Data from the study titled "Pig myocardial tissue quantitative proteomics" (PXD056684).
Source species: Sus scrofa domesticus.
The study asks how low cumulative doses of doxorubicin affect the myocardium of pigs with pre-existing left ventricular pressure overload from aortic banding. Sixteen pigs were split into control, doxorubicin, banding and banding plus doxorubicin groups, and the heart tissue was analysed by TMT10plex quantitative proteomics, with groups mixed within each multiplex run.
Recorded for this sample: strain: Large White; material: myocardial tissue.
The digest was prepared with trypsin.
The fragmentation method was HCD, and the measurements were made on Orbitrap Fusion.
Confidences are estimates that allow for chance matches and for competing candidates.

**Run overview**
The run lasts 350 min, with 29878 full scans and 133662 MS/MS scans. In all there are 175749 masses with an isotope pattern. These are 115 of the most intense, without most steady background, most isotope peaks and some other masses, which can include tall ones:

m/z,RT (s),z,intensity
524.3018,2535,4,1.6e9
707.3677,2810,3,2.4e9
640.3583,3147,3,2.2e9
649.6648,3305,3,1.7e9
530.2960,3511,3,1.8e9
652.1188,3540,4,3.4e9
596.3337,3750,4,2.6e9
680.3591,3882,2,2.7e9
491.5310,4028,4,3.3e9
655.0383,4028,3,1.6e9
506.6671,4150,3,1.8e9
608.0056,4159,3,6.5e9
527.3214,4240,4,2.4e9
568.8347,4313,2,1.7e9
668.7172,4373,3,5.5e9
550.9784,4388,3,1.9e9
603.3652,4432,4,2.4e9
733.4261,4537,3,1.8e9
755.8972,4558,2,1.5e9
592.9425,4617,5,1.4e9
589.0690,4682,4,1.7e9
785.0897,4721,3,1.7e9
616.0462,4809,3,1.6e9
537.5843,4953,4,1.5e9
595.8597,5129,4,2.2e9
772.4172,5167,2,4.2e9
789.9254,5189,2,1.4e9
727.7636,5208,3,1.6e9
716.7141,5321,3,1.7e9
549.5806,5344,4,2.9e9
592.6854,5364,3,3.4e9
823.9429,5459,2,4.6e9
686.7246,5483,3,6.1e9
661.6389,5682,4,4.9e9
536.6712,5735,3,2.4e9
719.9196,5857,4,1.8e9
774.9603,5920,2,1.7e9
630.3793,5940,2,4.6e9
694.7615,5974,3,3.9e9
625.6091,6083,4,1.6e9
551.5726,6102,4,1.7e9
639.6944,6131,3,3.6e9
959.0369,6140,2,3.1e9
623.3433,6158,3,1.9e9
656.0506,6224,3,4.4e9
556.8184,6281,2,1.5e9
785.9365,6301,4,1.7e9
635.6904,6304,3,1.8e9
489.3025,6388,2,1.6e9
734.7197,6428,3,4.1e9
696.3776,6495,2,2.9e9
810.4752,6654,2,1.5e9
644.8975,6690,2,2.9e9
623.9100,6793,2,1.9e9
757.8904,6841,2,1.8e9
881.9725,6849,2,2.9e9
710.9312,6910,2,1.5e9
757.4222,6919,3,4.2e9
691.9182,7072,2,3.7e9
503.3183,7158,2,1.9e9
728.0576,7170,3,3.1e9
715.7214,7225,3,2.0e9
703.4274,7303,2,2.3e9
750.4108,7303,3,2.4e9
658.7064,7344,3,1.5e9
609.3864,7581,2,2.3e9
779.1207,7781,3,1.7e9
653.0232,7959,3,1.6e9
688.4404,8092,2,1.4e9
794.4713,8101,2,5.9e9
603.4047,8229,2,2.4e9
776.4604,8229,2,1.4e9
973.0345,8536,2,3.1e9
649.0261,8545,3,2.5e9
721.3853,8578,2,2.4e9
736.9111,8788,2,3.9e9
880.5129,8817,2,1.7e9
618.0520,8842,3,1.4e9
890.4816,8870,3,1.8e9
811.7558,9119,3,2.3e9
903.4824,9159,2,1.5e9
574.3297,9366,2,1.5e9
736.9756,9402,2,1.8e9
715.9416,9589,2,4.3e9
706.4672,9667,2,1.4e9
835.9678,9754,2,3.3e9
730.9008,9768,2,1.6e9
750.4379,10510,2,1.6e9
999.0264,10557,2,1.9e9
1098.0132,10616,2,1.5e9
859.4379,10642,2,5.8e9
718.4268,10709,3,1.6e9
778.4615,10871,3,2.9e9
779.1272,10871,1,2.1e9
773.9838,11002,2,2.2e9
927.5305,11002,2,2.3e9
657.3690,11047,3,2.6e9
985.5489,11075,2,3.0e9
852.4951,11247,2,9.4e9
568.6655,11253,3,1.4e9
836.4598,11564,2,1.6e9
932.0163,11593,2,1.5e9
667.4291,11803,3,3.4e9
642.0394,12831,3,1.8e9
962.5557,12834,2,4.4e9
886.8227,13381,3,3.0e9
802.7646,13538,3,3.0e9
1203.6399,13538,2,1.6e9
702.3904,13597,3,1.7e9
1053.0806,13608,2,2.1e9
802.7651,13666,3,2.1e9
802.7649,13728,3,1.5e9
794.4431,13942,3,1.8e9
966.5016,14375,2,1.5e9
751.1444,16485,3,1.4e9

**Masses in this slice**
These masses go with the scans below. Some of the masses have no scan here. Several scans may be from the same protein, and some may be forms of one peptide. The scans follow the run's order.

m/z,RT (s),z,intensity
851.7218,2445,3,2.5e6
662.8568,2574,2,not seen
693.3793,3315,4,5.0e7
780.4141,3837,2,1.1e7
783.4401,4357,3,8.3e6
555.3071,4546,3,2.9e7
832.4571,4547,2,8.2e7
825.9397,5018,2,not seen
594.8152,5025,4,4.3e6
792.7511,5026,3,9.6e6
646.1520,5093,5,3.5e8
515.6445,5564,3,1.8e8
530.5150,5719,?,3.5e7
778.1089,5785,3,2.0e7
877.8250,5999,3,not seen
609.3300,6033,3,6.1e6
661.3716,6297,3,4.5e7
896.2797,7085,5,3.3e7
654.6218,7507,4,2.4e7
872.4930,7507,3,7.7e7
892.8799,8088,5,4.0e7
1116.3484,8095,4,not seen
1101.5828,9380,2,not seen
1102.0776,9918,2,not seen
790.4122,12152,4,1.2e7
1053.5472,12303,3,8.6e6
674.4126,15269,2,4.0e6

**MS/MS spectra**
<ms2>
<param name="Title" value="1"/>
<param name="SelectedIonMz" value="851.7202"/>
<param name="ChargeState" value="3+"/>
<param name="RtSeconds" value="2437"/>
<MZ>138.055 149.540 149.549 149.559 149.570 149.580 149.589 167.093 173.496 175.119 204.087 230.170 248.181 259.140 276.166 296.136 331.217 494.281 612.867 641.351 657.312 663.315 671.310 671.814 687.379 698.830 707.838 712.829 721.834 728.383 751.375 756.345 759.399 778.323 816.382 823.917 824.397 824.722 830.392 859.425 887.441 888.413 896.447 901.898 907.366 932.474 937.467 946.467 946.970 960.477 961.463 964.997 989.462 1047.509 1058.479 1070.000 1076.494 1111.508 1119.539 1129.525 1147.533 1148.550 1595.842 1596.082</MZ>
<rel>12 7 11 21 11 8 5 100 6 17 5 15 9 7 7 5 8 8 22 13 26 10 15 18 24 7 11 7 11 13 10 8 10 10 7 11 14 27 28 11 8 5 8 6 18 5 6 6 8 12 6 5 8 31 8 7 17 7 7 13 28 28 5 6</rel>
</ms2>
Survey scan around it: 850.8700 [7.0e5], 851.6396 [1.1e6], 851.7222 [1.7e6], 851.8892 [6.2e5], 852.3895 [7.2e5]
Likeliest peptide: [TMT6plex]-TYFSC[Carbamidomethyl]TSAH[Carbamidomethyl]TSTGDGTAM[Oxidation]VTR
Confidence: 0.90
Assignments: 175.119: y1, 230.170: whole tag, 259.140: y2-NH3, 276.166: y2, 331.217: b1, 494.281: b2, 641.351: b3, 671.310: b9 2+, 671.814: b9 2+ isotope, 687.379: y7-CH4SO, 712.829: b10-H2O 2+, 721.834: b10 2+, 728.383: b4, 751.375: y7, 756.345: b11-H2O 2+, 830.392: parent-CH4SO 3+, 859.425: y9-CH4SO, 888.413: b5, 901.898: b14 2+, 960.477: y10-CH4SO, 961.463: a6, 989.462: b6, 1047.509: y11-CH4SO, 1058.479: b7-H2O, 1076.494: b7, 1111.508: y11, 1119.539: a8, 1129.525: b8-H2O, 1147.533: b8, 1148.550: y12-CH4SO

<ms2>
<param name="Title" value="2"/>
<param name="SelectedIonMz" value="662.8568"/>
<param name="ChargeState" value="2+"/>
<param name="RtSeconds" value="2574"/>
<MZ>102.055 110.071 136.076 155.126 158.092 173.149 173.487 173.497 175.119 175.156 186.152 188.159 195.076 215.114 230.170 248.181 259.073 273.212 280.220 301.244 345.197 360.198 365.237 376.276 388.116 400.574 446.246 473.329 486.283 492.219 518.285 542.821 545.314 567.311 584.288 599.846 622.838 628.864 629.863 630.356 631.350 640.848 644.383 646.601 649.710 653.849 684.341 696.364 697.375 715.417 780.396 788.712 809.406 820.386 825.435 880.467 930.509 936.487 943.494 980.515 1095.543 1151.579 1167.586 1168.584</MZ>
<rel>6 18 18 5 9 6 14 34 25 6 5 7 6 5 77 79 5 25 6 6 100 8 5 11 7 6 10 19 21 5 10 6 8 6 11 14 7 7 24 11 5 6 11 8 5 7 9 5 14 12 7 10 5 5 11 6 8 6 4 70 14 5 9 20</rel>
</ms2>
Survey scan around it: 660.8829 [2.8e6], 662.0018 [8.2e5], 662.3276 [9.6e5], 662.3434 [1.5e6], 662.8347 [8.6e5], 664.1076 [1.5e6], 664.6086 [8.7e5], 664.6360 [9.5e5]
Likeliest peptide: [TMT6plex]-N[Deamidated]TVVATGGYGR
Confidence: 0.99
Assignments: 136.076: Imm-Y, 158.092: y1-NH3, 175.119: y1, 215.114: y2-NH3, 230.170: whole tag, 345.197: b1, 446.246: b2, 492.219: y5-NH3, 545.314: b3, 644.383: b4, 653.849: parent-H2O 2+, 715.417: b5, 780.396: y8, 930.509: b8, 980.515: y10

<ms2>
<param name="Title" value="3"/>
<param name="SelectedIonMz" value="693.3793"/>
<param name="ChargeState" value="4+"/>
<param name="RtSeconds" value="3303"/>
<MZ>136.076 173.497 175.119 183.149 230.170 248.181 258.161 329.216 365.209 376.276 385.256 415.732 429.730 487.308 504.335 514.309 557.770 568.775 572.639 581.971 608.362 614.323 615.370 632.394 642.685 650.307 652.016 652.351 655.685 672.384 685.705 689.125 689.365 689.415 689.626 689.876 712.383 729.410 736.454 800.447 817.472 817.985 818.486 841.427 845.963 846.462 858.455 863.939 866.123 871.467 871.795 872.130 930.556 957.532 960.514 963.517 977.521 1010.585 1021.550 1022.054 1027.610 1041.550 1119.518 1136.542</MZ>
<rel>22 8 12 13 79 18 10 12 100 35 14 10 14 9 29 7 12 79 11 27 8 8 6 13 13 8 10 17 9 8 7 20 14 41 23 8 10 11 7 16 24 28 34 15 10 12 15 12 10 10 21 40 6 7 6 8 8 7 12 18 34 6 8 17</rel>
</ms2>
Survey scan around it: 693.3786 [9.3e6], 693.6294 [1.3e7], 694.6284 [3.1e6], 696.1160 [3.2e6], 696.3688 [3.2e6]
Likeliest peptide: [TMT6plex]-ERVDEYDYSK[TMT6plex]PIQGQQK[TMT6plex]
Confidence: 0.99
Assignments: 136.076: Imm-Y, 230.170: whole tag, 258.161: b2 2+, 365.209: b4 2+, 376.276: y1, 429.730: b5 2+, 487.308: y2-NH3, 504.335: y2, 514.309: y7 2+, 568.775: b7 2+, 581.971: b10 3+, 608.362: int. YSK[TMT6plex], 614.323: b11 3+, 615.370: y3-NH3, 632.394: y3, 650.307: b8 2+, 652.016: b12 3+, 652.351: b12 3+ isotope, 672.384: y4-NH3, 689.125: parent-NH3 4+, 689.415: y4, 712.383: b4-NH3, 729.410: b4, 736.454: y9 2+, 800.447: y5-NH3, 817.472: y5, 817.985: y10 2+, 818.486: y10 2+ isotope, 841.427: b5-NH3, 858.455: b5, 863.939: b10-NH3 2+, 930.556: y6, 977.521: b12 2+, 1010.585: y7-NH3, 1021.550: y13 2+, 1022.054: y13 2+ isotope, 1027.610: y7, 1041.550: b13 2+, 1119.518: b7-NH3, 1136.542: b7

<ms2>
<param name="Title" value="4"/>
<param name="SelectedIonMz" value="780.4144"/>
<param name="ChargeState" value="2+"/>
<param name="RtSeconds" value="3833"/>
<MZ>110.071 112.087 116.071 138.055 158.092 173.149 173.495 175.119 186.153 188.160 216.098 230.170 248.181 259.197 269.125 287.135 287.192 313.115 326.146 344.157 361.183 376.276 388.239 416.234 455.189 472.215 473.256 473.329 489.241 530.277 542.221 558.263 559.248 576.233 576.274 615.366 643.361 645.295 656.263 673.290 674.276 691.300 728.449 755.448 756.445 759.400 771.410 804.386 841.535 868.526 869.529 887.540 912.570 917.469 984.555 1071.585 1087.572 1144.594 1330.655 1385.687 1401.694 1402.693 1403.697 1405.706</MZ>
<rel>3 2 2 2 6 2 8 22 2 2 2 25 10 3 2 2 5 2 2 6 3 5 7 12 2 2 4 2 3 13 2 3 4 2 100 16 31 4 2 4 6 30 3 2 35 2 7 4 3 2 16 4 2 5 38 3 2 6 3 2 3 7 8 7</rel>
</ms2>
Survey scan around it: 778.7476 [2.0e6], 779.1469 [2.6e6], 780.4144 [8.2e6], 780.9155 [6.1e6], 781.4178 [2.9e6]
Likeliest peptide: [TMT6plex]-GEGGILIN[Deamidated]SQGER
Confidence: 0.99
Assignments: 112.087: Imm-R-NH3, 158.092: y1-NH3, 175.119: y1, 216.098: int. SQ, 230.170: whole tag, 259.197: a1, 287.135: y2-NH3, 287.192: b1, 344.157: y3-NH3, 361.183: y3, 388.239: a2, 416.234: b2, 472.215: y4-NH3, 473.256: b3, 489.241: y4, 530.277: b4, 558.263: y5-H2O, 559.248: y5-NH3, 576.274: y5, 615.366: a5, 643.361: b5, 673.290: y6-H2O, 674.276: y6-NH3, 691.300: y6, 728.449: a6, 756.445: b6, 771.410: parent-H2O 2+, 804.386: y7, 841.535: a7, 869.529: b7, 917.469: y8, 984.555: b8, 1071.585: b9, 1087.572: y10, 1144.594: y11

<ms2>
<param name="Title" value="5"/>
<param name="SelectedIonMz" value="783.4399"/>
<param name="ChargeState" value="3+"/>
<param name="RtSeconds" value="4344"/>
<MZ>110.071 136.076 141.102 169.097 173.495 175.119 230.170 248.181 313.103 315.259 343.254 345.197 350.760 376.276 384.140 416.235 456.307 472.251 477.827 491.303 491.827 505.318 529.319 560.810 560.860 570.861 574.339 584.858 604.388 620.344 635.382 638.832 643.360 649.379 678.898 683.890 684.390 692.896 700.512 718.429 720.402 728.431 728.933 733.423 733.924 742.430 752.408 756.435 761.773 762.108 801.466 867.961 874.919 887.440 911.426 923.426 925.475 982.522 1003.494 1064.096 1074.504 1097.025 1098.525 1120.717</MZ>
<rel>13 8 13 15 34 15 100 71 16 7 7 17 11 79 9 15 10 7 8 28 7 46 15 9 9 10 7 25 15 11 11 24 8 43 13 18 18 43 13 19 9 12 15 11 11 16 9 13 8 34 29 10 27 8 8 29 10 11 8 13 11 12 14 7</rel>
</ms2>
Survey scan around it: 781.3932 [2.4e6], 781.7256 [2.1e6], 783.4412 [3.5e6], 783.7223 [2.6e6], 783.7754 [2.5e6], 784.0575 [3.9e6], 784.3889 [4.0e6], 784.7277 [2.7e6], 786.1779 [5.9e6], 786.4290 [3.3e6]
Likeliest peptide: [TMT6plex]-IK[TMT6plex]PNAGEESVM[Oxidation]NLDK[TMT6plex]
Confidence: 0.99
Assignments: 230.170: whole tag, 315.259: a1, 343.254: b1, 350.760: b2 2+, 376.276: y1, 456.307: b4 2+, 491.303: y2, 491.827: b5 2+, 584.858: b7 2+, 604.388: y3, 649.379: b8 2+, 683.890: b9-H2O 2+, 684.390: b9-H2O 2+ isotope, 692.896: b9 2+, 700.512: b2, 718.429: y4, 733.423: b10-H2O 2+, 733.924: b10-H2O 2+ isotope, 742.430: b10 2+, 762.108: parent-CH4SO 3+, 801.466: y5-CH4SO

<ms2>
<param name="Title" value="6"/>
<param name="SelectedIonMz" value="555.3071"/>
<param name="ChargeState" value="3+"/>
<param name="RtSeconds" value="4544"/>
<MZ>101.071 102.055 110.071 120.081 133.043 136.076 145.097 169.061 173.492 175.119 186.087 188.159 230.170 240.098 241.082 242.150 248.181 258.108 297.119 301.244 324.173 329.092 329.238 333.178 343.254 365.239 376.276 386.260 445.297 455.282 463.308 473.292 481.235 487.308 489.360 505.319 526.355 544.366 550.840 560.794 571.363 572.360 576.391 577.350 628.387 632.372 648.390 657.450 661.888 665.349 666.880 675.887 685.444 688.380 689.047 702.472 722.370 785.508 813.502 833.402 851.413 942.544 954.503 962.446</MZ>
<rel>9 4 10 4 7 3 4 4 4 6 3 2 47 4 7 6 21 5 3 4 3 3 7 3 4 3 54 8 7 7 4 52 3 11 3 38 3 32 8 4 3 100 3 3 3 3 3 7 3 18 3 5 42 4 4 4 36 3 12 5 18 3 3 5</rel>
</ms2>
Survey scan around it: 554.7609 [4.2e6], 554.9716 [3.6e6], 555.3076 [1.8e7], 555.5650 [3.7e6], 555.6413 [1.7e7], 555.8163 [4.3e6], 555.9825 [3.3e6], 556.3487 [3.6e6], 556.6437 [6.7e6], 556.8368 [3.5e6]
Likeliest peptide: [TMT6plex]-VGSVLQEGC[Carbamidomethyl]EK[TMT6plex]
Confidence: 0.99
Assignments: 101.071: Imm-Q, 102.055: Imm-E, 133.043: Imm-C(cam), 230.170: whole tag, 240.098: int. QE-H2O, 242.150: int. LQ, 258.108: int. QE, 301.244: a1, 324.173: y3-H2O 2+, 329.238: b1, 333.178: y3 2+, 376.276: y1, 386.260: b2, 445.297: a3, 455.282: b3-H2O, 473.292: b3, 481.235: y6-H2O 2+, 487.308: y2-H2O, 505.319: y2, 544.366: a4, 572.360: b4, 657.450: a5, 665.349: y3, 685.444: b5, 722.370: y4, 785.508: a6, 813.502: b6, 833.402: y5-H2O, 851.413: y5, 942.544: b7, 962.446: y6-NH3

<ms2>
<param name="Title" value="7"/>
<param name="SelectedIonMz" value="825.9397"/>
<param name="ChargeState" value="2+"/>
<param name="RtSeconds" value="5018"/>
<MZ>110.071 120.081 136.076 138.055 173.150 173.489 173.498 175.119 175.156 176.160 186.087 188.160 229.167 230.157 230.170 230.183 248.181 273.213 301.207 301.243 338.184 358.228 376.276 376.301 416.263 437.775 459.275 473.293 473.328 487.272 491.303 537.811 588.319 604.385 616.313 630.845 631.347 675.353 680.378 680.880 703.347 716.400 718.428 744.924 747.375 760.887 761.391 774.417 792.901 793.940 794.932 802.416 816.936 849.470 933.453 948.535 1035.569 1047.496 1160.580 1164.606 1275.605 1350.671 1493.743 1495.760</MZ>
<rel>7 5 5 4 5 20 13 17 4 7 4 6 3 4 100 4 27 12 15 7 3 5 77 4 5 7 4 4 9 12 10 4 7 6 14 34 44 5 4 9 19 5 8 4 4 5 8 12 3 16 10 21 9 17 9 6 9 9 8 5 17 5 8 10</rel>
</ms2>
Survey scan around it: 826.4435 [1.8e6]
Relative to scan 5, the neutral mass is about 697.43 Da lighter. Recurring here: scan 5's y1, y2, y3 and y4.
Likeliest peptide: [TMT6plex]-AGEESVMNLDK[TMT6plex]
Confidence: 0.99
Assignments: 230.170: whole tag, 273.213: a1, 301.207: b1, 358.228: b2, 376.276: y1, 459.275: a3, 473.293: y2-H2O, 487.272: b3, 491.303: y2, 588.319: a4, 604.385: y3, 616.313: b4, 675.353: a5, 703.347: b5, 718.428: y4, 774.417: a6, 802.416: b6, 816.936: parent-H2O 2+, 849.470: y5, 933.453: b7, 948.535: y6, 1035.569: y7, 1047.496: b8, 1160.580: b9, 1164.606: y8, 1275.605: b10, 1350.671: y10

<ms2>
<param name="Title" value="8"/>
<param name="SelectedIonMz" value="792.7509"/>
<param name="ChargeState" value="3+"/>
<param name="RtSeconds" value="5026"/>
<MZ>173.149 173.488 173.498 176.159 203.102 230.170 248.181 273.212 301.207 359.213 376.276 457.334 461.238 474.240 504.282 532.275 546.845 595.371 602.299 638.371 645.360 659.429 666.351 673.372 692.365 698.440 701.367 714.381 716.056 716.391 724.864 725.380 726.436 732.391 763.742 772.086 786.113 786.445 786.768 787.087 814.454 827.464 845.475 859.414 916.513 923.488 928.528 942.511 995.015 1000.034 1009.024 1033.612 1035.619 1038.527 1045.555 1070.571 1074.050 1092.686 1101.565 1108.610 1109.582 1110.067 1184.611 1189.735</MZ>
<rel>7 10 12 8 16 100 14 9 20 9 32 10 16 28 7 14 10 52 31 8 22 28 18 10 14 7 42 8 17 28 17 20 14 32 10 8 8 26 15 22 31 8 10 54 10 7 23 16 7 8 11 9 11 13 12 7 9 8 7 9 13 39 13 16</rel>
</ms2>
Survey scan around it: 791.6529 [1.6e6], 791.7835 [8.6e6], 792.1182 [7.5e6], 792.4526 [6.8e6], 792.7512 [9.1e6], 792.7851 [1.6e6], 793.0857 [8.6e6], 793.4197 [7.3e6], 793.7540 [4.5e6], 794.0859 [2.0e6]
Likeliest peptide: [TMT6plex]-AC[Carbamidomethyl]ALSIAESC[Carbamidomethyl]RPGDK[TMT6plex]VPS
Confidence: 0.99
Assignments: 203.102: y2, 230.170: whole tag, 273.212: a1, 301.207: b1, 461.238: b2, 504.282: a3, 532.275: b3, 645.360: b4, 659.429: y4, 666.351: y10 2+, 714.381: b5-H2O, 724.864: b11 2+, 726.436: int. PGDK[TMT6plex]V, 732.391: b5, 814.454: y6-NH3, 827.464: b6-H2O, 845.475: b6, 859.414: b14 2+, 916.513: b7, 928.528: y7, 1038.527: y17 2+, 1045.555: b8

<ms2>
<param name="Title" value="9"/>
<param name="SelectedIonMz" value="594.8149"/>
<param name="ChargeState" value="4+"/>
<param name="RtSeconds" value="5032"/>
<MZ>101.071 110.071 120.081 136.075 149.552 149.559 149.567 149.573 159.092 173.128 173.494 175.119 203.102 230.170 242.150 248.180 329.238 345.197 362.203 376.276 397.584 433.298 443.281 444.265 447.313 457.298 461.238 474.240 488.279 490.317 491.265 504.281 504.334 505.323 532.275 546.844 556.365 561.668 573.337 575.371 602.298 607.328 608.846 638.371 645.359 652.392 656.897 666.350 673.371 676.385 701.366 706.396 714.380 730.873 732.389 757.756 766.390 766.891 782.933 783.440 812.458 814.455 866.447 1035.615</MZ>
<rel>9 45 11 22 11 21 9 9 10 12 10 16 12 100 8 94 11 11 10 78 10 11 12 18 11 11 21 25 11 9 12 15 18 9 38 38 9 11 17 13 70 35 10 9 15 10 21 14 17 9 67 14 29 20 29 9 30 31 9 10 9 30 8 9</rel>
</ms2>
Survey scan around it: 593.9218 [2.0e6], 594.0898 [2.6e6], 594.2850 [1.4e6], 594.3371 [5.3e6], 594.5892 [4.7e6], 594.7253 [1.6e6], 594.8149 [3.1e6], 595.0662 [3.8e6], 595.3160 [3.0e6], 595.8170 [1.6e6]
The same neutral mass as scan 8, in a different charge state and at about the same time. The peaks in common include scan 8's b2, b3, b4, b5, y2 and y10 2+.
Likeliest peptide: [TMT6plex]-AC[Carbamidomethyl]ALSIAESC[Carbamidomethyl]RPGDK[TMT6plex]VPS
Confidence: 0.90
Assignments: 203.102: y2, 230.170: whole tag, 461.238: b2, 504.281: a3, 532.275: b3, 645.359: b4, 666.350: y10 2+, 714.380: b5-H2O, 730.873: y11 2+, 732.389: b5, 766.390: y12 2+, 766.891: y12 2+ isotope, 814.455: y6-NH3, 866.447: y14 2+

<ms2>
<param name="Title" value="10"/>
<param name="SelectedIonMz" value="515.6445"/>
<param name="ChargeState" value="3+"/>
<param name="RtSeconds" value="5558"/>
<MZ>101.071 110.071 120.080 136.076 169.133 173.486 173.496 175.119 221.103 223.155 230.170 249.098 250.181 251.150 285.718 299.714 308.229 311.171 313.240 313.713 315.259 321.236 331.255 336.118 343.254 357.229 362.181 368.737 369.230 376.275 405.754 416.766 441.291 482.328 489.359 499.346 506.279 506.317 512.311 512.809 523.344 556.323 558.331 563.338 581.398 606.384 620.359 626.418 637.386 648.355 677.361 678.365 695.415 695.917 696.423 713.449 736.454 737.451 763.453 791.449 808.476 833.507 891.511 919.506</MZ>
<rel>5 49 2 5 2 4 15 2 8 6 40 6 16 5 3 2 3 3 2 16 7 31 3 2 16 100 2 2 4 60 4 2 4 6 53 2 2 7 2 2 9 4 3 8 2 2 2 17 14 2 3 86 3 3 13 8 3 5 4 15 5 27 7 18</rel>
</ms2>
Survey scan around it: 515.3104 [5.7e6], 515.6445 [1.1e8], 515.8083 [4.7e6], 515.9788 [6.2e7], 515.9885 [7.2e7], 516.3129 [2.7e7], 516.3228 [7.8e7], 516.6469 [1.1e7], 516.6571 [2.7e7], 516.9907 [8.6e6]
Likeliest peptide: [TMT6plex]-LYGDLQHLK[TMT6plex]
Confidence: 0.99
Assignments: 101.071: Imm-Q, 110.071: Imm-H, 136.076: Imm-Y, 223.155: int. HL-CO, 230.170: whole tag, 251.150: int. HL, 313.713: y3 2+, 315.259: a1, 336.118: int. YGD, 343.254: b1, 369.230: y4-NH3 2+, 376.275: y1, 489.359: y2, 506.317: b2, 563.338: b3, 626.418: y3, 678.365: b4, 737.451: y4-NH3, 763.453: a5, 791.449: b5, 891.511: a6, 919.506: b6
Looks chimeric with: [TMT6plex]-LRVDPVNFK[TMT6plex], charge 3, m/z 515.99; its peaks: 523.344: y2, 637.386: y3, 713.449: b4, 736.454: y4, 833.507: y5

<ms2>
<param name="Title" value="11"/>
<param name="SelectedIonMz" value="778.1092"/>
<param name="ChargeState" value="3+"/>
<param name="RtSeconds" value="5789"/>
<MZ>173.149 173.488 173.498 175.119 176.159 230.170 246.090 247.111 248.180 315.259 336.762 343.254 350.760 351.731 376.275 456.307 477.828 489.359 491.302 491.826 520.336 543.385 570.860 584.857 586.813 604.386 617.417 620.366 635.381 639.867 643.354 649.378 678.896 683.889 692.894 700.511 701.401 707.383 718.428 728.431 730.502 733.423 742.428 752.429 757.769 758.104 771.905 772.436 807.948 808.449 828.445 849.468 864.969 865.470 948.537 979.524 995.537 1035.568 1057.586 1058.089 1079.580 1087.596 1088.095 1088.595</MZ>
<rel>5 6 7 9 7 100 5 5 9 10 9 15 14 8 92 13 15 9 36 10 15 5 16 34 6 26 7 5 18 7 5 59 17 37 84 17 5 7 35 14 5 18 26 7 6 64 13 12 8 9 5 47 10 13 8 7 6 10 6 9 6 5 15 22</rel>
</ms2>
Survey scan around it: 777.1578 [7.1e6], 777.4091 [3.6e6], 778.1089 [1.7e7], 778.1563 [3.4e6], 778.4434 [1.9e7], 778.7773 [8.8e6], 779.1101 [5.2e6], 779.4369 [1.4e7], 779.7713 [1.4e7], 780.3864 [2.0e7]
Relative to scan 5, this peptide measures about 15.99 Da lighter. The peaks in common include scan 5's b7 2+, b8 2+, b9 2+, b10 2+, y1, y2, y3 and y4.
Likeliest peptide: [TMT6plex]-IK[TMT6plex]PNAGEESVMNLDK[TMT6plex]
Confidence: 0.99
Assignments: 230.170: whole tag, 246.090: int. MN, 315.259: a1, 343.254: b1, 350.760: b2 2+, 376.275: y1, 456.307: b4 2+, 491.302: y2, 491.826: b5 2+, 520.336: b6 2+, 584.857: b7 2+, 604.386: y3, 649.378: b8 2+, 683.889: b9-H2O 2+, 692.894: b9 2+, 700.511: b2, 701.401: y4-NH3, 718.428: y4, 733.423: b10-H2O 2+, 742.428: b10 2+, 772.436: parent-NH3 3+, 807.948: b11 2+, 808.449: b11 2+ isotope, 849.468: y5, 864.969: b12 2+, 865.470: b12 2+ isotope, 948.537: y6, 995.537: y14 2+, 1035.568: y7

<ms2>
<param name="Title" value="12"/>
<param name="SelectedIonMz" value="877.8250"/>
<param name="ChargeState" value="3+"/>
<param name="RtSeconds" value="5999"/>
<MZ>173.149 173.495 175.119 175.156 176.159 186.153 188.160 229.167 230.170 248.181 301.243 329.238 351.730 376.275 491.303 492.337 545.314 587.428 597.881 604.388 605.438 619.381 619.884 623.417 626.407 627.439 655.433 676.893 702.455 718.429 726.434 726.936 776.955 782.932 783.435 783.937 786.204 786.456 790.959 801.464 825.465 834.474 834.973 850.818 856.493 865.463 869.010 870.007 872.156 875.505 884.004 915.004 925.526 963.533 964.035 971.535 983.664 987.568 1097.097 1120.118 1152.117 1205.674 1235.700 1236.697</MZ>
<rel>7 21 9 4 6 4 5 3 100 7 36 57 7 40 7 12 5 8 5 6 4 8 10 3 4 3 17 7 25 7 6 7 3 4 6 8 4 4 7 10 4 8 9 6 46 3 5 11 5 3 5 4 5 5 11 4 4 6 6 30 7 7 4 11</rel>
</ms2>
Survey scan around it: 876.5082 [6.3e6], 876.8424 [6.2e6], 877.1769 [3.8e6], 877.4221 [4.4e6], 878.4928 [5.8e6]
Relative to scan 5, the neutral mass is about 283.16 Da heavier. The peaks in common include scan 5's y1, y2, y3 and y4. Shifted by that mass, divided by the ion's charge: that scan's b1 to 626.407 (b4 here), b2 to 983.664 (b5 here), b2 2+ to 492.337 (b5 2+ here), b4 2+ to 597.881 (b7 2+ here), b7 2+ to 726.434 (b10 2+ here).
Likeliest peptide: [TMT6plex]-VPSIK[TMT6plex]PNAGEESVM[Oxidation]NLDK[TMT6plex]
Confidence: 0.99
Assignments: 230.170: whole tag, 301.243: a1, 329.238: b1, 376.275: y1, 491.303: y2, 492.337: b5 2+, 597.881: b7 2+, 604.388: y3, 626.407: b4, 655.433: int. PSIK[TMT6plex], 718.429: y4, 726.434: b10 2+, 726.936: b10 2+ isotope, 790.959: b11 2+, 801.464: y5-CH4SO, 825.465: b12-H2O 2+, 834.474: b12 2+, 834.973: b12 2+ isotope, 856.493: parent-CH4SO 3+, 865.463: y5, 872.156: parent-NH3 3+, 884.004: b13 2+, 983.664: b5, 987.568: y7-CH4SO, 1120.118: y17-CH4SO 2+, 1152.117: y17 2+

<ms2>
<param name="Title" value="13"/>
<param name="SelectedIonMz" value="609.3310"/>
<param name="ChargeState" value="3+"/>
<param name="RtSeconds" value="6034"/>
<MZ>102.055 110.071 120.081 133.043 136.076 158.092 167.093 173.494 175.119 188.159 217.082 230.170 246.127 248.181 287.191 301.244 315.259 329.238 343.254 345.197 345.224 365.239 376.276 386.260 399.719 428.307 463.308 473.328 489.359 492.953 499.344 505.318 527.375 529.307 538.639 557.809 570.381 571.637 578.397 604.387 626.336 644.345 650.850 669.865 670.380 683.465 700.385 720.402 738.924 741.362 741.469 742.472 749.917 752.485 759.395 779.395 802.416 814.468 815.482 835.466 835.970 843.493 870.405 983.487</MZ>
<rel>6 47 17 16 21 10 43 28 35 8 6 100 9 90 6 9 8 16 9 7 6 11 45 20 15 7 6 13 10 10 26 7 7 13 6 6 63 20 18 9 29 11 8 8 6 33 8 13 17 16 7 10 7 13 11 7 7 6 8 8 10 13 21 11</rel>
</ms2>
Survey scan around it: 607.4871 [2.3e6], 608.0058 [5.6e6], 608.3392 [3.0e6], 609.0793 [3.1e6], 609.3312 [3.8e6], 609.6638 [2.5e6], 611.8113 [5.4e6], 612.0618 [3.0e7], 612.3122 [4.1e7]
Likeliest peptide: [TMT6plex]-GVIALC[Carbamidomethyl]IEDGSIH[Carbamidomethyl]R
Confidence: 0.70
Assignments: 102.055: Imm-E, 110.071: Imm-H, 133.043: Imm-C(cam), 158.092: y1-NH3, 175.119: y1, 230.170: whole tag, 287.191: b1, 386.260: b2, 499.344: b3, 570.381: b4, 626.336: y5, 683.465: b5, 741.362: y6, 843.493: b6, 870.405: y7, 983.487: y8

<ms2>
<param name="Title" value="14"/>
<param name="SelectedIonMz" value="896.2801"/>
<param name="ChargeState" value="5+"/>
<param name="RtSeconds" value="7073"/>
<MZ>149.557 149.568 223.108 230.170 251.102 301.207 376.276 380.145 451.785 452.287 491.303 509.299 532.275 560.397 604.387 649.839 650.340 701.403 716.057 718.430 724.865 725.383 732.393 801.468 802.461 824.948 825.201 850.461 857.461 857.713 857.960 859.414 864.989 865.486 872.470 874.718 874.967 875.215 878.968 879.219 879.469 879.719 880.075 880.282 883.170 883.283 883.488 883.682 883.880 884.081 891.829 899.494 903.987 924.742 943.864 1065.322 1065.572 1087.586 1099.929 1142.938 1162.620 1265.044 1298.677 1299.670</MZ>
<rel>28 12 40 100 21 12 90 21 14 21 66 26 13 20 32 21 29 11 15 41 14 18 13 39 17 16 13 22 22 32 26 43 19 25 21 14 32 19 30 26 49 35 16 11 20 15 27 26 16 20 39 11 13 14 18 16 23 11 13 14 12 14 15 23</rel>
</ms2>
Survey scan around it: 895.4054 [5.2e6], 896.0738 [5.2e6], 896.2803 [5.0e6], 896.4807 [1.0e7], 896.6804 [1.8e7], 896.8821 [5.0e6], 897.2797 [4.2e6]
Likeliest peptide: [TMT6plex]-AC[Carbamidomethyl]ALSIAESC[Carbamidomethyl]RPGDK[TMT6plex]VPSIK[TMT6plex]PNAGEESVM[Oxidation]NLDK[TMT6plex] isolated at M+1
Confidence: 0.60
Other contenders: [TMT6plex]-AC[Carbamidomethyl]ALSIAESC[Carbamidomethyl]RPGDK[TMT6plex]VPSIK[TMT6plex]P[Oxidation]NAGEESVMNLDK[TMT6plex] isolated at M+1 (0.15); [TMT6plex]-AC[Carbamidomethyl]ALSIAESC[Carbamidomethyl]RPGDK[TMT6plex]VP[Oxidation]SIK[TMT6plex]PNAGEESVMNLDK[TMT6plex] isolated at M+1 (0.15)
The fragments leave the site open.
Assignments, taking the likeliest candidate: 230.170: whole tag, 301.207: b1, 376.276: y1, 491.303: y2, 532.275: b3, 604.387: y3, 701.403: y4-NH3, 718.430: y4, 724.865: b11 2+, 725.383: b16 3+, 732.393: b5, 801.468: y5-CH4SO, 859.414: b14 2+, 883.283: parent-CH4SO 5+, 883.488: parent-CH4SO 5+ isotope, 883.682: parent-CH4SO 5+ 2nd isotope, 883.880: parent-CH4SO 5+ 3rd isotope, 1087.586: b16 2+

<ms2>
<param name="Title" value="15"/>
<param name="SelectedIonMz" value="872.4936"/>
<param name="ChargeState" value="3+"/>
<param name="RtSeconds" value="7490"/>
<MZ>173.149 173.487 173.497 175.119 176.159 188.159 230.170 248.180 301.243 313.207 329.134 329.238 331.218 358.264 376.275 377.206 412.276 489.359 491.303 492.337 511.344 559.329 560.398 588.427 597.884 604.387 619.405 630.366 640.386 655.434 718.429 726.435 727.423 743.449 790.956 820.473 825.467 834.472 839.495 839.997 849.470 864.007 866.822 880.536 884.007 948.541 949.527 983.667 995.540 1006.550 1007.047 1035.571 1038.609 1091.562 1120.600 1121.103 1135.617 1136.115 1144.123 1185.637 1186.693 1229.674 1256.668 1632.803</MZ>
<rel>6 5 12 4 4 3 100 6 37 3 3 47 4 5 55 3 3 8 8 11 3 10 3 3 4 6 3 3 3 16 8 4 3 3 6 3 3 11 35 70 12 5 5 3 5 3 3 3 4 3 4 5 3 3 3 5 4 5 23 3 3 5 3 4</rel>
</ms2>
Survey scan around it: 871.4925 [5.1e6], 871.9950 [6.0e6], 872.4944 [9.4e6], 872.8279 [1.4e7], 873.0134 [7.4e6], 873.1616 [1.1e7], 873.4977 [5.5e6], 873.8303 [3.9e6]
Against scan 12, the neutral mass is about 15.99 Da lighter. Shared peaks include that scan's b10 2+, b11 2+, b12 2+, b13 2+, y1, y2, y3 and y4. Shifted by that mass, divided by the ion's charge: scan 12's y5 to 849.470, y17 2+ to 1144.123.
Likeliest peptide: [TMT6plex]-VPSIK[TMT6plex]PNAGEESVMNLDK[TMT6plex]
Confidence: 0.99
Assignments: 230.170: whole tag, 301.243: a1, 329.238: b1, 358.264: y1-H2O, 376.275: y1, 491.303: y2, 492.337: b5 2+, 597.884: b7 2+, 604.387: y3, 655.434: int. PSIK[TMT6plex], 718.429: y4, 726.435: b10 2+, 790.956: b11 2+, 825.467: b12-H2O 2+, 834.472: b12 2+, 849.470: y5, 866.822: parent-NH3 3+, 884.007: b13 2+, 948.541: y6, 949.527: b14 2+, 983.667: b5, 995.540: y14 2+, 1006.550: b15 2+, 1007.047: b15 2+ isotope, 1035.571: y7, 1120.600: b17 2+, 1121.103: b17 2+ isotope, 1135.617: y17-NH3 2+, 1136.115: y17-NH3 2+ isotope, 1144.123: y17 2+, 1632.803: y13
Looks chimeric with: [TMT6plex]-TLDALENAQAIK[TMT6plex], charge 2, m/z 873.01; its peaks: 489.359: y2, 559.329: b3, 560.398: y3, 630.366: b4, 743.449: b5, 1185.637: b9, 1186.693: y9, 1256.668: b10

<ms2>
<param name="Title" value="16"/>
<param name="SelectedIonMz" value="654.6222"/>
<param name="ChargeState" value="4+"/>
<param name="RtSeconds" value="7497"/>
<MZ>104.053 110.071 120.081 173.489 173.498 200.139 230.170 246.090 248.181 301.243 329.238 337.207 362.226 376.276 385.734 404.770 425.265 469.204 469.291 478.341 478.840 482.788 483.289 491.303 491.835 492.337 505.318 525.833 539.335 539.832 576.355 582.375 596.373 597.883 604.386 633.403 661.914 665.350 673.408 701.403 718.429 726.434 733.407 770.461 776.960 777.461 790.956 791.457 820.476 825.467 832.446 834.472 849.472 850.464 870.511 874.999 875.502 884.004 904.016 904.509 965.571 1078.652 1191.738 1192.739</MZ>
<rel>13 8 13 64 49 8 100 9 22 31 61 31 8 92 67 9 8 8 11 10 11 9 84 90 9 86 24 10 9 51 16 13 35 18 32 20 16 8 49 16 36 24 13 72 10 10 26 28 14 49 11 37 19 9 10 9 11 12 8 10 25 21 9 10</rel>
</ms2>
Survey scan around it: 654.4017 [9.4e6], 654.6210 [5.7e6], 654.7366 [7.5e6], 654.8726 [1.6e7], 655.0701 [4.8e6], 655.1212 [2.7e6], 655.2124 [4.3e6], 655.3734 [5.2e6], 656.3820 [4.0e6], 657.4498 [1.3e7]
Same neutral mass as scan 15, in a different charge state and at about the same time. Recurring here: that scan's b11 2+, b12 2+, b13 2+, y1, y2, y3, y4 and y5.
Likeliest peptide: [TMT6plex]-VPSIK[TMT6plex]PNAGEESVMNLDK[TMT6plex]
Confidence: 0.99
Assignments: 104.053: Imm-M, 230.170: whole tag, 246.090: int. MN, 301.243: a1, 329.238: b1, 376.276: y1, 469.204: int. PNAGE, 491.303: y2, 492.337: b5 2+, 597.883: b7 2+, 604.386: y3, 633.403: b8 2+, 661.914: b9 2+, 701.403: y4-NH3, 718.429: y4, 726.434: b10 2+, 790.956: b11 2+, 791.457: b11 2+ isotope, 825.467: b12-H2O 2+, 832.446: y5-NH3, 834.472: b12 2+, 849.472: y5, 874.999: b13-H2O 2+, 875.502: b13-H2O 2+ isotope, 884.004: b13 2+

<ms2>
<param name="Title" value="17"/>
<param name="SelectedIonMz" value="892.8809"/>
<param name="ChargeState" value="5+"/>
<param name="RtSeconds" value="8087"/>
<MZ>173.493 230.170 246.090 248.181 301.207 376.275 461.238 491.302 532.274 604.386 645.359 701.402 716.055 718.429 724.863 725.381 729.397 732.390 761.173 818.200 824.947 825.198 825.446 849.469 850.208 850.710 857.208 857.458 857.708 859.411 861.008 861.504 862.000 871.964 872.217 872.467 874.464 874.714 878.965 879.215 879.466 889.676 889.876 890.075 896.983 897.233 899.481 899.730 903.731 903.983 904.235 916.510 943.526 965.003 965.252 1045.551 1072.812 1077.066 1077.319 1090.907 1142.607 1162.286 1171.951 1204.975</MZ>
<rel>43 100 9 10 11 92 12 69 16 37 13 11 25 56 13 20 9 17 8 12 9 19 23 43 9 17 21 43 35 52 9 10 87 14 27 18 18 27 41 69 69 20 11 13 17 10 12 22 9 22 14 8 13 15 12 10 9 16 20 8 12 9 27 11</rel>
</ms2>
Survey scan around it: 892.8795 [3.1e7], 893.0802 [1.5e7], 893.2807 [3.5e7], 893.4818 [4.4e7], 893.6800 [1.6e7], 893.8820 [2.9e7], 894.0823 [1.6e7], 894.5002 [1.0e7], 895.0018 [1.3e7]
Against scan 16, this peptide measures about 1844.91 Da heavier. The peaks in common include that scan's y1, y2, y3, y4 and y5.
Likeliest peptide: [TMT6plex]-AC[Carbamidomethyl]ALSIAESC[Carbamidomethyl]RPGDK[TMT6plex]VPSIK[TMT6plex]PNAGEESVMNLDK[TMT6plex]
Confidence: 0.99
Assignments: 230.170: whole tag, 301.207: b1, 376.275: y1, 461.238: b2, 491.302: y2, 532.274: b3, 604.386: y3, 645.359: b4, 701.402: y4-NH3, 718.429: y4, 724.863: b11 2+, 725.381: b16 3+, 732.390: b5, 849.469: y5, 859.411: b14 2+, 916.510: b7, 943.526: b20 3+, 1045.551: b8, 1142.607: b26 3+

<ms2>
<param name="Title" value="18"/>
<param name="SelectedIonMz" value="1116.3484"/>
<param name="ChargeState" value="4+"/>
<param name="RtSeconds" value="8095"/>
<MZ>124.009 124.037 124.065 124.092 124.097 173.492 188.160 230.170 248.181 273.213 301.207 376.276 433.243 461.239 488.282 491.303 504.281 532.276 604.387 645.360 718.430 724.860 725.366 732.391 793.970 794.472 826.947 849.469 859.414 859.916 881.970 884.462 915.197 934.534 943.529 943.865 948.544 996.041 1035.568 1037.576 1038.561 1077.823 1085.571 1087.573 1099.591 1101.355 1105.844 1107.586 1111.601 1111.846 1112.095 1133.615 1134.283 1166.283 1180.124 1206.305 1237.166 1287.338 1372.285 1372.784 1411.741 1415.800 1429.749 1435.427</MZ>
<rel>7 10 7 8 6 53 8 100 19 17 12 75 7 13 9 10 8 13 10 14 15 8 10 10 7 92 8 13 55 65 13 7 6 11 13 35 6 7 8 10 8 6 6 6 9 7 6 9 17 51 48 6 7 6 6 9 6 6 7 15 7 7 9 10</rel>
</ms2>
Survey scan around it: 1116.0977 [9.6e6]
Likeliest peptide: [TMT6plex]-AC[Carbamidomethyl]ALSIAESC[Carbamidomethyl]RPGDK[TMT6plex]VPSIK[TMT6plex]PNAGEESVMNLDK[TMT6plex] isolated at M+2
Confidence: 0.95
Other contenders: [TMT6plex]-AC[Carbamidomethyl]ALSIAESC[Carbamidomethyl]RPGDK[TMT6plex]VPSIK[TMT6plex]PN[Deamidated]AGEESVMNLDK[TMT6plex] isolated at M+1 (0.05)
A deamidated peptide is hard to tell from a heavier isotope of the unmodified one.
Assignments, taking the likeliest candidate: 230.170: whole tag, 273.213: a1, 301.207: b1, 376.276: y1, 433.243: a2, 461.239: b2, 491.303: y2, 504.281: a3, 532.276: b3, 604.387: y3, 645.360: b4, 718.430: y4, 724.860: b11 2+, 725.366: b11 2+ isotope, 732.391: b5, 849.469: y5, 859.414: b14 2+, 859.916: b14 2+ isotope, 915.197: y19 3+, 943.529: b20 3+, 943.865: b20 3+ isotope, 948.544: y6, 1035.568: y7, 1037.576: b23 3+, 1087.573: b16 2+, 1099.591: b25 3+, 1111.601: parent-NH3 4+, 1111.846: parent-NH3 4+ isotope, 1112.095: parent-NH3 4+ 2nd isotope, 1372.285: y19 2+, 1372.784: y19 2+ isotope

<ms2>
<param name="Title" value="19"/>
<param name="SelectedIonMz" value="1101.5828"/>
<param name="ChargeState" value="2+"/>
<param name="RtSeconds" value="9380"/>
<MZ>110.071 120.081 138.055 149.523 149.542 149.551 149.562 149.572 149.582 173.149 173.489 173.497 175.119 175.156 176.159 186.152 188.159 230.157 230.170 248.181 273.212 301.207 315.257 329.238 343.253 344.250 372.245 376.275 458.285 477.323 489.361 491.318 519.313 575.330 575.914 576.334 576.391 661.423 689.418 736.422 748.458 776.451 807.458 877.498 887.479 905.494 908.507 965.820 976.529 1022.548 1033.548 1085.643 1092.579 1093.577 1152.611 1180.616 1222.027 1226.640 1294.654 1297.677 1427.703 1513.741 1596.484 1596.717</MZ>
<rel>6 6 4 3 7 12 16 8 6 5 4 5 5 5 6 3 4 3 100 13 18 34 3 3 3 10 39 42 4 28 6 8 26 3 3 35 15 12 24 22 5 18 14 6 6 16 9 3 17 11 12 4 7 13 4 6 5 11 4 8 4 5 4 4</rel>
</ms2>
Likeliest peptide: [TMT6plex]-AAFGLSEAGFNTAC[Carbamidomethyl]VTK[TMT6plex]
Confidence: 0.99
Assignments: 120.081: Imm-F, 230.170: whole tag, 273.212: a1, 301.207: b1, 344.250: a2, 372.245: b2, 376.275: y1, 477.323: y2, 491.318: a3, 519.313: b3, 576.334: b4, 576.391: y3, 661.423: a5, 689.418: b5, 736.422: y4, 748.458: a6, 776.451: b6, 807.458: y5, 877.498: a7, 887.479: b7-H2O, 905.494: b7, 908.507: y6, 976.529: b8, 1022.548: y7, 1033.548: b9, 1092.579: parent-H2O 2+, 1180.616: b10, 1226.640: y9, 1294.654: b11, 1297.677: y10, 1513.741: y12

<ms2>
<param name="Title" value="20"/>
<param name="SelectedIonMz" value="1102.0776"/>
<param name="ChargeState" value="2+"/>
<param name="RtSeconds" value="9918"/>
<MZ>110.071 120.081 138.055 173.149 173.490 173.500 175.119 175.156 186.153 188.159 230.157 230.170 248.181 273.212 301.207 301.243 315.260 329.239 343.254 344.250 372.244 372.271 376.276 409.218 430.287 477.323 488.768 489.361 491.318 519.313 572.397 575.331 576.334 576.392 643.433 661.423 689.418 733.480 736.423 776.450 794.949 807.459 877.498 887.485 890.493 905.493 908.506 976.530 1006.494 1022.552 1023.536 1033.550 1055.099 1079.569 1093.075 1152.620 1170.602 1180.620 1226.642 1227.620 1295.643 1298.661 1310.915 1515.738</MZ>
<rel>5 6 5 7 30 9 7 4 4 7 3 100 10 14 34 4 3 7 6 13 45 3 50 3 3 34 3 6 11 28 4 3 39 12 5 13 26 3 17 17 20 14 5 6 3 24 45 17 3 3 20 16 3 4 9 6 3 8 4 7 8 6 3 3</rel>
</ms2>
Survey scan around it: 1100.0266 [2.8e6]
Compared with scan 19, this peptide measures about 0.99 Da heavier. The peaks in common include scan 19's b9, b10, y1, y2, y3, y4, y5 and y6. Shifted by that mass: scan 19's b11 to 1295.643, y7 to 1023.536, y9 to 1227.620, y10 to 1298.661.
Likeliest peptide: [TMT6plex]-AAFGLSEAGFN[Deamidated]TAC[Carbamidomethyl]VTK[TMT6plex]
Confidence: 0.99
Assignments: 120.081: Imm-F, 230.170: whole tag, 273.212: a1, 301.207: b1, 344.250: a2, 372.244: b2, 376.276: y1, 477.323: y2, 491.318: a3, 519.313: b3, 576.334: b4, 576.392: y3, 661.423: a5, 689.418: b5, 736.423: y4, 776.450: b6, 807.459: y5, 877.498: a7, 887.485: b7-H2O, 890.493: y6-H2O, 905.493: b7, 908.506: y6, 976.530: b8, 1023.536: y7, 1033.550: b9, 1093.075: parent-H2O 2+, 1152.620: a10, 1170.602: y8, 1180.620: b10, 1227.620: y9, 1295.643: b11, 1298.661: y10

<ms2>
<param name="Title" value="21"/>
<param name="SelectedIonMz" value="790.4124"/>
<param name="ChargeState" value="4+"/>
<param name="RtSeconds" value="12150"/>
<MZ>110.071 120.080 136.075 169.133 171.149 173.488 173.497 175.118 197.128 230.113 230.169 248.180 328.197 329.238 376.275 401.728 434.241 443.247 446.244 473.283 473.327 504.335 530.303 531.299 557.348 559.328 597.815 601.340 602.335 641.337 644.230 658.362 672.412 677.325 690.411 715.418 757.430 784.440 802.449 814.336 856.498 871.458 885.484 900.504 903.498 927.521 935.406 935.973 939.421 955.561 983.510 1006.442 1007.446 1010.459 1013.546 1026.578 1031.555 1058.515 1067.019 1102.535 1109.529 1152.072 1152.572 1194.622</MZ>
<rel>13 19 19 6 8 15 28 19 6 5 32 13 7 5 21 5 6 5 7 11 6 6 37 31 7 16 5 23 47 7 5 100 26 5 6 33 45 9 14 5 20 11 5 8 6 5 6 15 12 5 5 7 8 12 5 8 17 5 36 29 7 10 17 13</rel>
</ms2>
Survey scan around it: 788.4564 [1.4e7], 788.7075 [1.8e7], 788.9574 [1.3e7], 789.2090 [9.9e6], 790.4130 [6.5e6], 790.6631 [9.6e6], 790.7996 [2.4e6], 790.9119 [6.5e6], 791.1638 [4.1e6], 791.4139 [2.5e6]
Likeliest peptide: [TMT6plex]-VSDAISTQYPVVDHEFDAVVVGAGGAGLR
Confidence: 0.99
Assignments: 110.071: Imm-H, 120.080: Imm-F, 136.075: Imm-Y, 169.133: int. PV-CO, 175.118: y1, 197.128: int. PV, 230.113: int. TQ, 230.169: whole tag, 328.197: y3-NH3, 329.238: b1, 473.283: y5, 530.303: y6, 531.299: b3, 601.340: y7, 602.335: b4, 641.337: y8-NH3, 658.362: y8, 677.325: int. PVVDHE, 715.418: b5, 757.430: y9, 784.440: b6-H2O, 802.449: b6, 856.498: y10, 871.458: b14 2+, 885.484: b7-H2O, 903.498: b7, 935.973: b15 2+, 955.561: y11, 1013.546: b8-H2O, 1031.555: b8, 1058.515: b17-NH3 2+, 1067.019: b17 2+, 1102.535: b18 2+, 1152.072: b19 2+, 1152.572: b19 2+ isotope, 1194.622: b9

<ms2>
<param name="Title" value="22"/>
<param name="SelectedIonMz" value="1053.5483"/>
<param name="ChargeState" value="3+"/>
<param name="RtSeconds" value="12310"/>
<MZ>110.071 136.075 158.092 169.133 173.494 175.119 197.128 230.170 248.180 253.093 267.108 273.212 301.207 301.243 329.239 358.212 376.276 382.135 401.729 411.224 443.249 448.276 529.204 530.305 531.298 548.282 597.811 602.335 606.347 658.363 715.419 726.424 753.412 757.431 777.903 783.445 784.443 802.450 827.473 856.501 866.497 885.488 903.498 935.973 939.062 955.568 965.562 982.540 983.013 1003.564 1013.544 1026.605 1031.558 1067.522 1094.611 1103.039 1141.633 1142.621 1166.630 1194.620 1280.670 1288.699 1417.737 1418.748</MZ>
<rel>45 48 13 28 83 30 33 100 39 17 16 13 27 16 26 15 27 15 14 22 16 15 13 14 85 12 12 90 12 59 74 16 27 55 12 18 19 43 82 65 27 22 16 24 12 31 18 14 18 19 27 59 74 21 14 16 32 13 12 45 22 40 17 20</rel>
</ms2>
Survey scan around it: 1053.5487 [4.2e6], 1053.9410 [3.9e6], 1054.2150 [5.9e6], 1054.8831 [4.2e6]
Same neutral mass as scan 21, at another charge, but 3 min later. Recurring here: scan 21's b9, b15 2+, y1, y6, y8, y9, y10 and y11.
Likeliest peptide: [TMT6plex]-VSDAISTQYPVVDHEFDAVVVGAGGAGLR
Confidence: 0.99
Assignments: 110.071: Imm-H, 136.075: Imm-Y, 158.092: y1-NH3, 169.133: int. PV-CO, 175.119: y1, 197.128: int. PV, 230.170: whole tag, 253.093: int. DH, 267.108: int. HE, 301.243: a1, 329.239: b1, 382.135: int. DHE, 411.224: int. PVVD, 529.204: int. DHEF, 530.305: y6, 531.298: b3, 548.282: int. PVVDH, 602.335: b4, 658.363: y8, 715.419: b5, 757.431: y9, 777.903: y16 2+, 784.443: b6-H2O, 802.450: b6, 856.501: y10, 885.488: b7-H2O, 903.498: b7, 935.973: b15 2+, 955.568: y11, 983.013: y20 2+, 1003.564: a8, 1013.544: b8-H2O, 1026.605: y12, 1031.558: b8, 1141.633: y13, 1166.630: a9, 1194.620: b9, 1288.699: y14, 1417.737: y15, 1418.748: y15 isotope

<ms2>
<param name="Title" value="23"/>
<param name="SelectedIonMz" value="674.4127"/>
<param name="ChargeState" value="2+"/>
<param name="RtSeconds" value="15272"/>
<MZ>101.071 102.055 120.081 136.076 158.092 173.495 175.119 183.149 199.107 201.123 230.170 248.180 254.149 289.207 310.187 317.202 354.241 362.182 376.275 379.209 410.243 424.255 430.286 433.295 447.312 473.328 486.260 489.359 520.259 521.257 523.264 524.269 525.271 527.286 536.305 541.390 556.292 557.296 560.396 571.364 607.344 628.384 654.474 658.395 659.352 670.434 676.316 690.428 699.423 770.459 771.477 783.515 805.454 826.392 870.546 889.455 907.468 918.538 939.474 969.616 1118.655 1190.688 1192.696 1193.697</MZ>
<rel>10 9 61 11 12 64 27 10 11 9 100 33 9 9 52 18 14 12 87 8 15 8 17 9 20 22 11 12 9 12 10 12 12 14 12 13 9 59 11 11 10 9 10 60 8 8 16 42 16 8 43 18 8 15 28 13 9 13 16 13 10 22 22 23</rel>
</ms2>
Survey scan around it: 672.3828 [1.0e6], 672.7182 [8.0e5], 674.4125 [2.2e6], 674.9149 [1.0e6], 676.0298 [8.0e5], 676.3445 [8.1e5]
Likeliest peptide: [TMT6plex]-SLLDLVVFGR
Confidence: 0.99
Assignments: 120.081: Imm-F, 158.092: y1-NH3, 175.119: y1, 230.170: whole tag, 289.207: a1, 317.202: b1, 362.182: y3-NH3, 379.209: y3, 430.286: b2, 658.395: b4, 690.428: y6, 771.477: b5, 805.454: y7, 870.546: b6, 918.538: y8, 969.616: b7

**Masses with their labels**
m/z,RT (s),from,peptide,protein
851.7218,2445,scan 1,[TMT6plex]-TYFSC[Carbamidomethyl]TSAH[Carbamidomethyl]TSTGDGTAM[Oxidation]VTR,SDHA
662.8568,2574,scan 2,[TMT6plex]-N[Deamidated]TVVATGGYGR,SDHA
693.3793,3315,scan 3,[TMT6plex]-ERVDEYDYSK[TMT6plex]PIQGQQK[TMT6plex],SDHA
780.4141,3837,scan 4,[TMT6plex]-GEGGILIN[Deamidated]SQGER,SDHA
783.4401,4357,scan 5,[TMT6plex]-IK[TMT6plex]PNAGEESVM[Oxidation]NLDK[TMT6plex],SDHA
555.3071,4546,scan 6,[TMT6plex]-VGSVLQEGC[Carbamidomethyl]EK[TMT6plex],SDHA
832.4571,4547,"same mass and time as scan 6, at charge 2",[TMT6plex]-VGSVLQEGC[Carbamidomethyl]EK[TMT6plex],SDHA
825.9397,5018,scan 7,[TMT6plex]-AGEESVMNLDK[TMT6plex],SDHA
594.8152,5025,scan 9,[TMT6plex]-AC[Carbamidomethyl]ALSIAESC[Carbamidomethyl]RPGDK[TMT6plex]VPS,SDHA
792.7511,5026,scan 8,[TMT6plex]-AC[Carbamidomethyl]ALSIAESC[Carbamidomethyl]RPGDK[TMT6plex]VPS,SDHA
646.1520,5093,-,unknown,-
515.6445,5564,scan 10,[TMT6plex]-LYGDLQHLK[TMT6plex],SDHA
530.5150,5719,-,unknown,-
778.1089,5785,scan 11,[TMT6plex]-IK[TMT6plex]PNAGEESVMNLDK[TMT6plex],SDHA
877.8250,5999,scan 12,[TMT6plex]-VPSIK[TMT6plex]PNAGEESVM[Oxidation]NLDK[TMT6plex],SDHA
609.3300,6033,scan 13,[TMT6plex]-GVIALC[Carbamidomethyl]IEDGSIH[Carbamidomethyl]R (uncertain),"SDHA, if the peptide is right"
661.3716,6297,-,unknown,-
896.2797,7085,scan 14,[TMT6plex]-AC[Carbamidomethyl]ALSIAESC[Carbamidomethyl]RPGDK[TMT6plex]VPSIK[TMT6plex]PNAGEESVM[Oxidation]NLDK[TMT6plex] isolated at M+1 (site uncertain),SDHA
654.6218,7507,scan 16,[TMT6plex]-VPSIK[TMT6plex]PNAGEESVMNLDK[TMT6plex],SDHA
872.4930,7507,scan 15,[TMT6plex]-VPSIK[TMT6plex]PNAGEESVMNLDK[TMT6plex],SDHA
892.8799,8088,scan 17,[TMT6plex]-AC[Carbamidomethyl]ALSIAESC[Carbamidomethyl]RPGDK[TMT6plex]VPSIK[TMT6plex]PNAGEESVMNLDK[TMT6plex],SDHA
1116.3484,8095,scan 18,[TMT6plex]-AC[Carbamidomethyl]ALSIAESC[Carbamidomethyl]RPGDK[TMT6plex]VPSIK[TMT6plex]PNAGEESVMNLDK[TMT6plex] isolated at M+2,SDHA
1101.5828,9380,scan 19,[TMT6plex]-AAFGLSEAGFNTAC[Carbamidomethyl]VTK[TMT6plex],SDHA
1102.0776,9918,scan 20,[TMT6plex]-AAFGLSEAGFN[Deamidated]TAC[Carbamidomethyl]VTK[TMT6plex],SDHA
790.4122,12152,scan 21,[TMT6plex]-VSDAISTQYPVVDHEFDAVVVGAGGAGLR,SDHA
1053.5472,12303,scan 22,[TMT6plex]-VSDAISTQYPVVDHEFDAVVVGAGGAGLR,SDHA
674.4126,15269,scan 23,[TMT6plex]-SLLDLVVFGR,SDHA

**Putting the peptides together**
- Scans 1, 2, 3, 4, 5, 6, 7, 8, 9, 10, 11, 12, 14, 15, 16, 17, 18, 19, 20, 21, 22 and 23: 14 peptides of Succinate dehydrogenase [ubiquinone] flavoprotein subunit, mitochondrial (SDHA, Q0QF01). These scans cover residues 47-92, 251-282, 313-325, 456-498, 528-538, 542-550 and 599-615 of its 664 residues. Scan 13 may belong here too.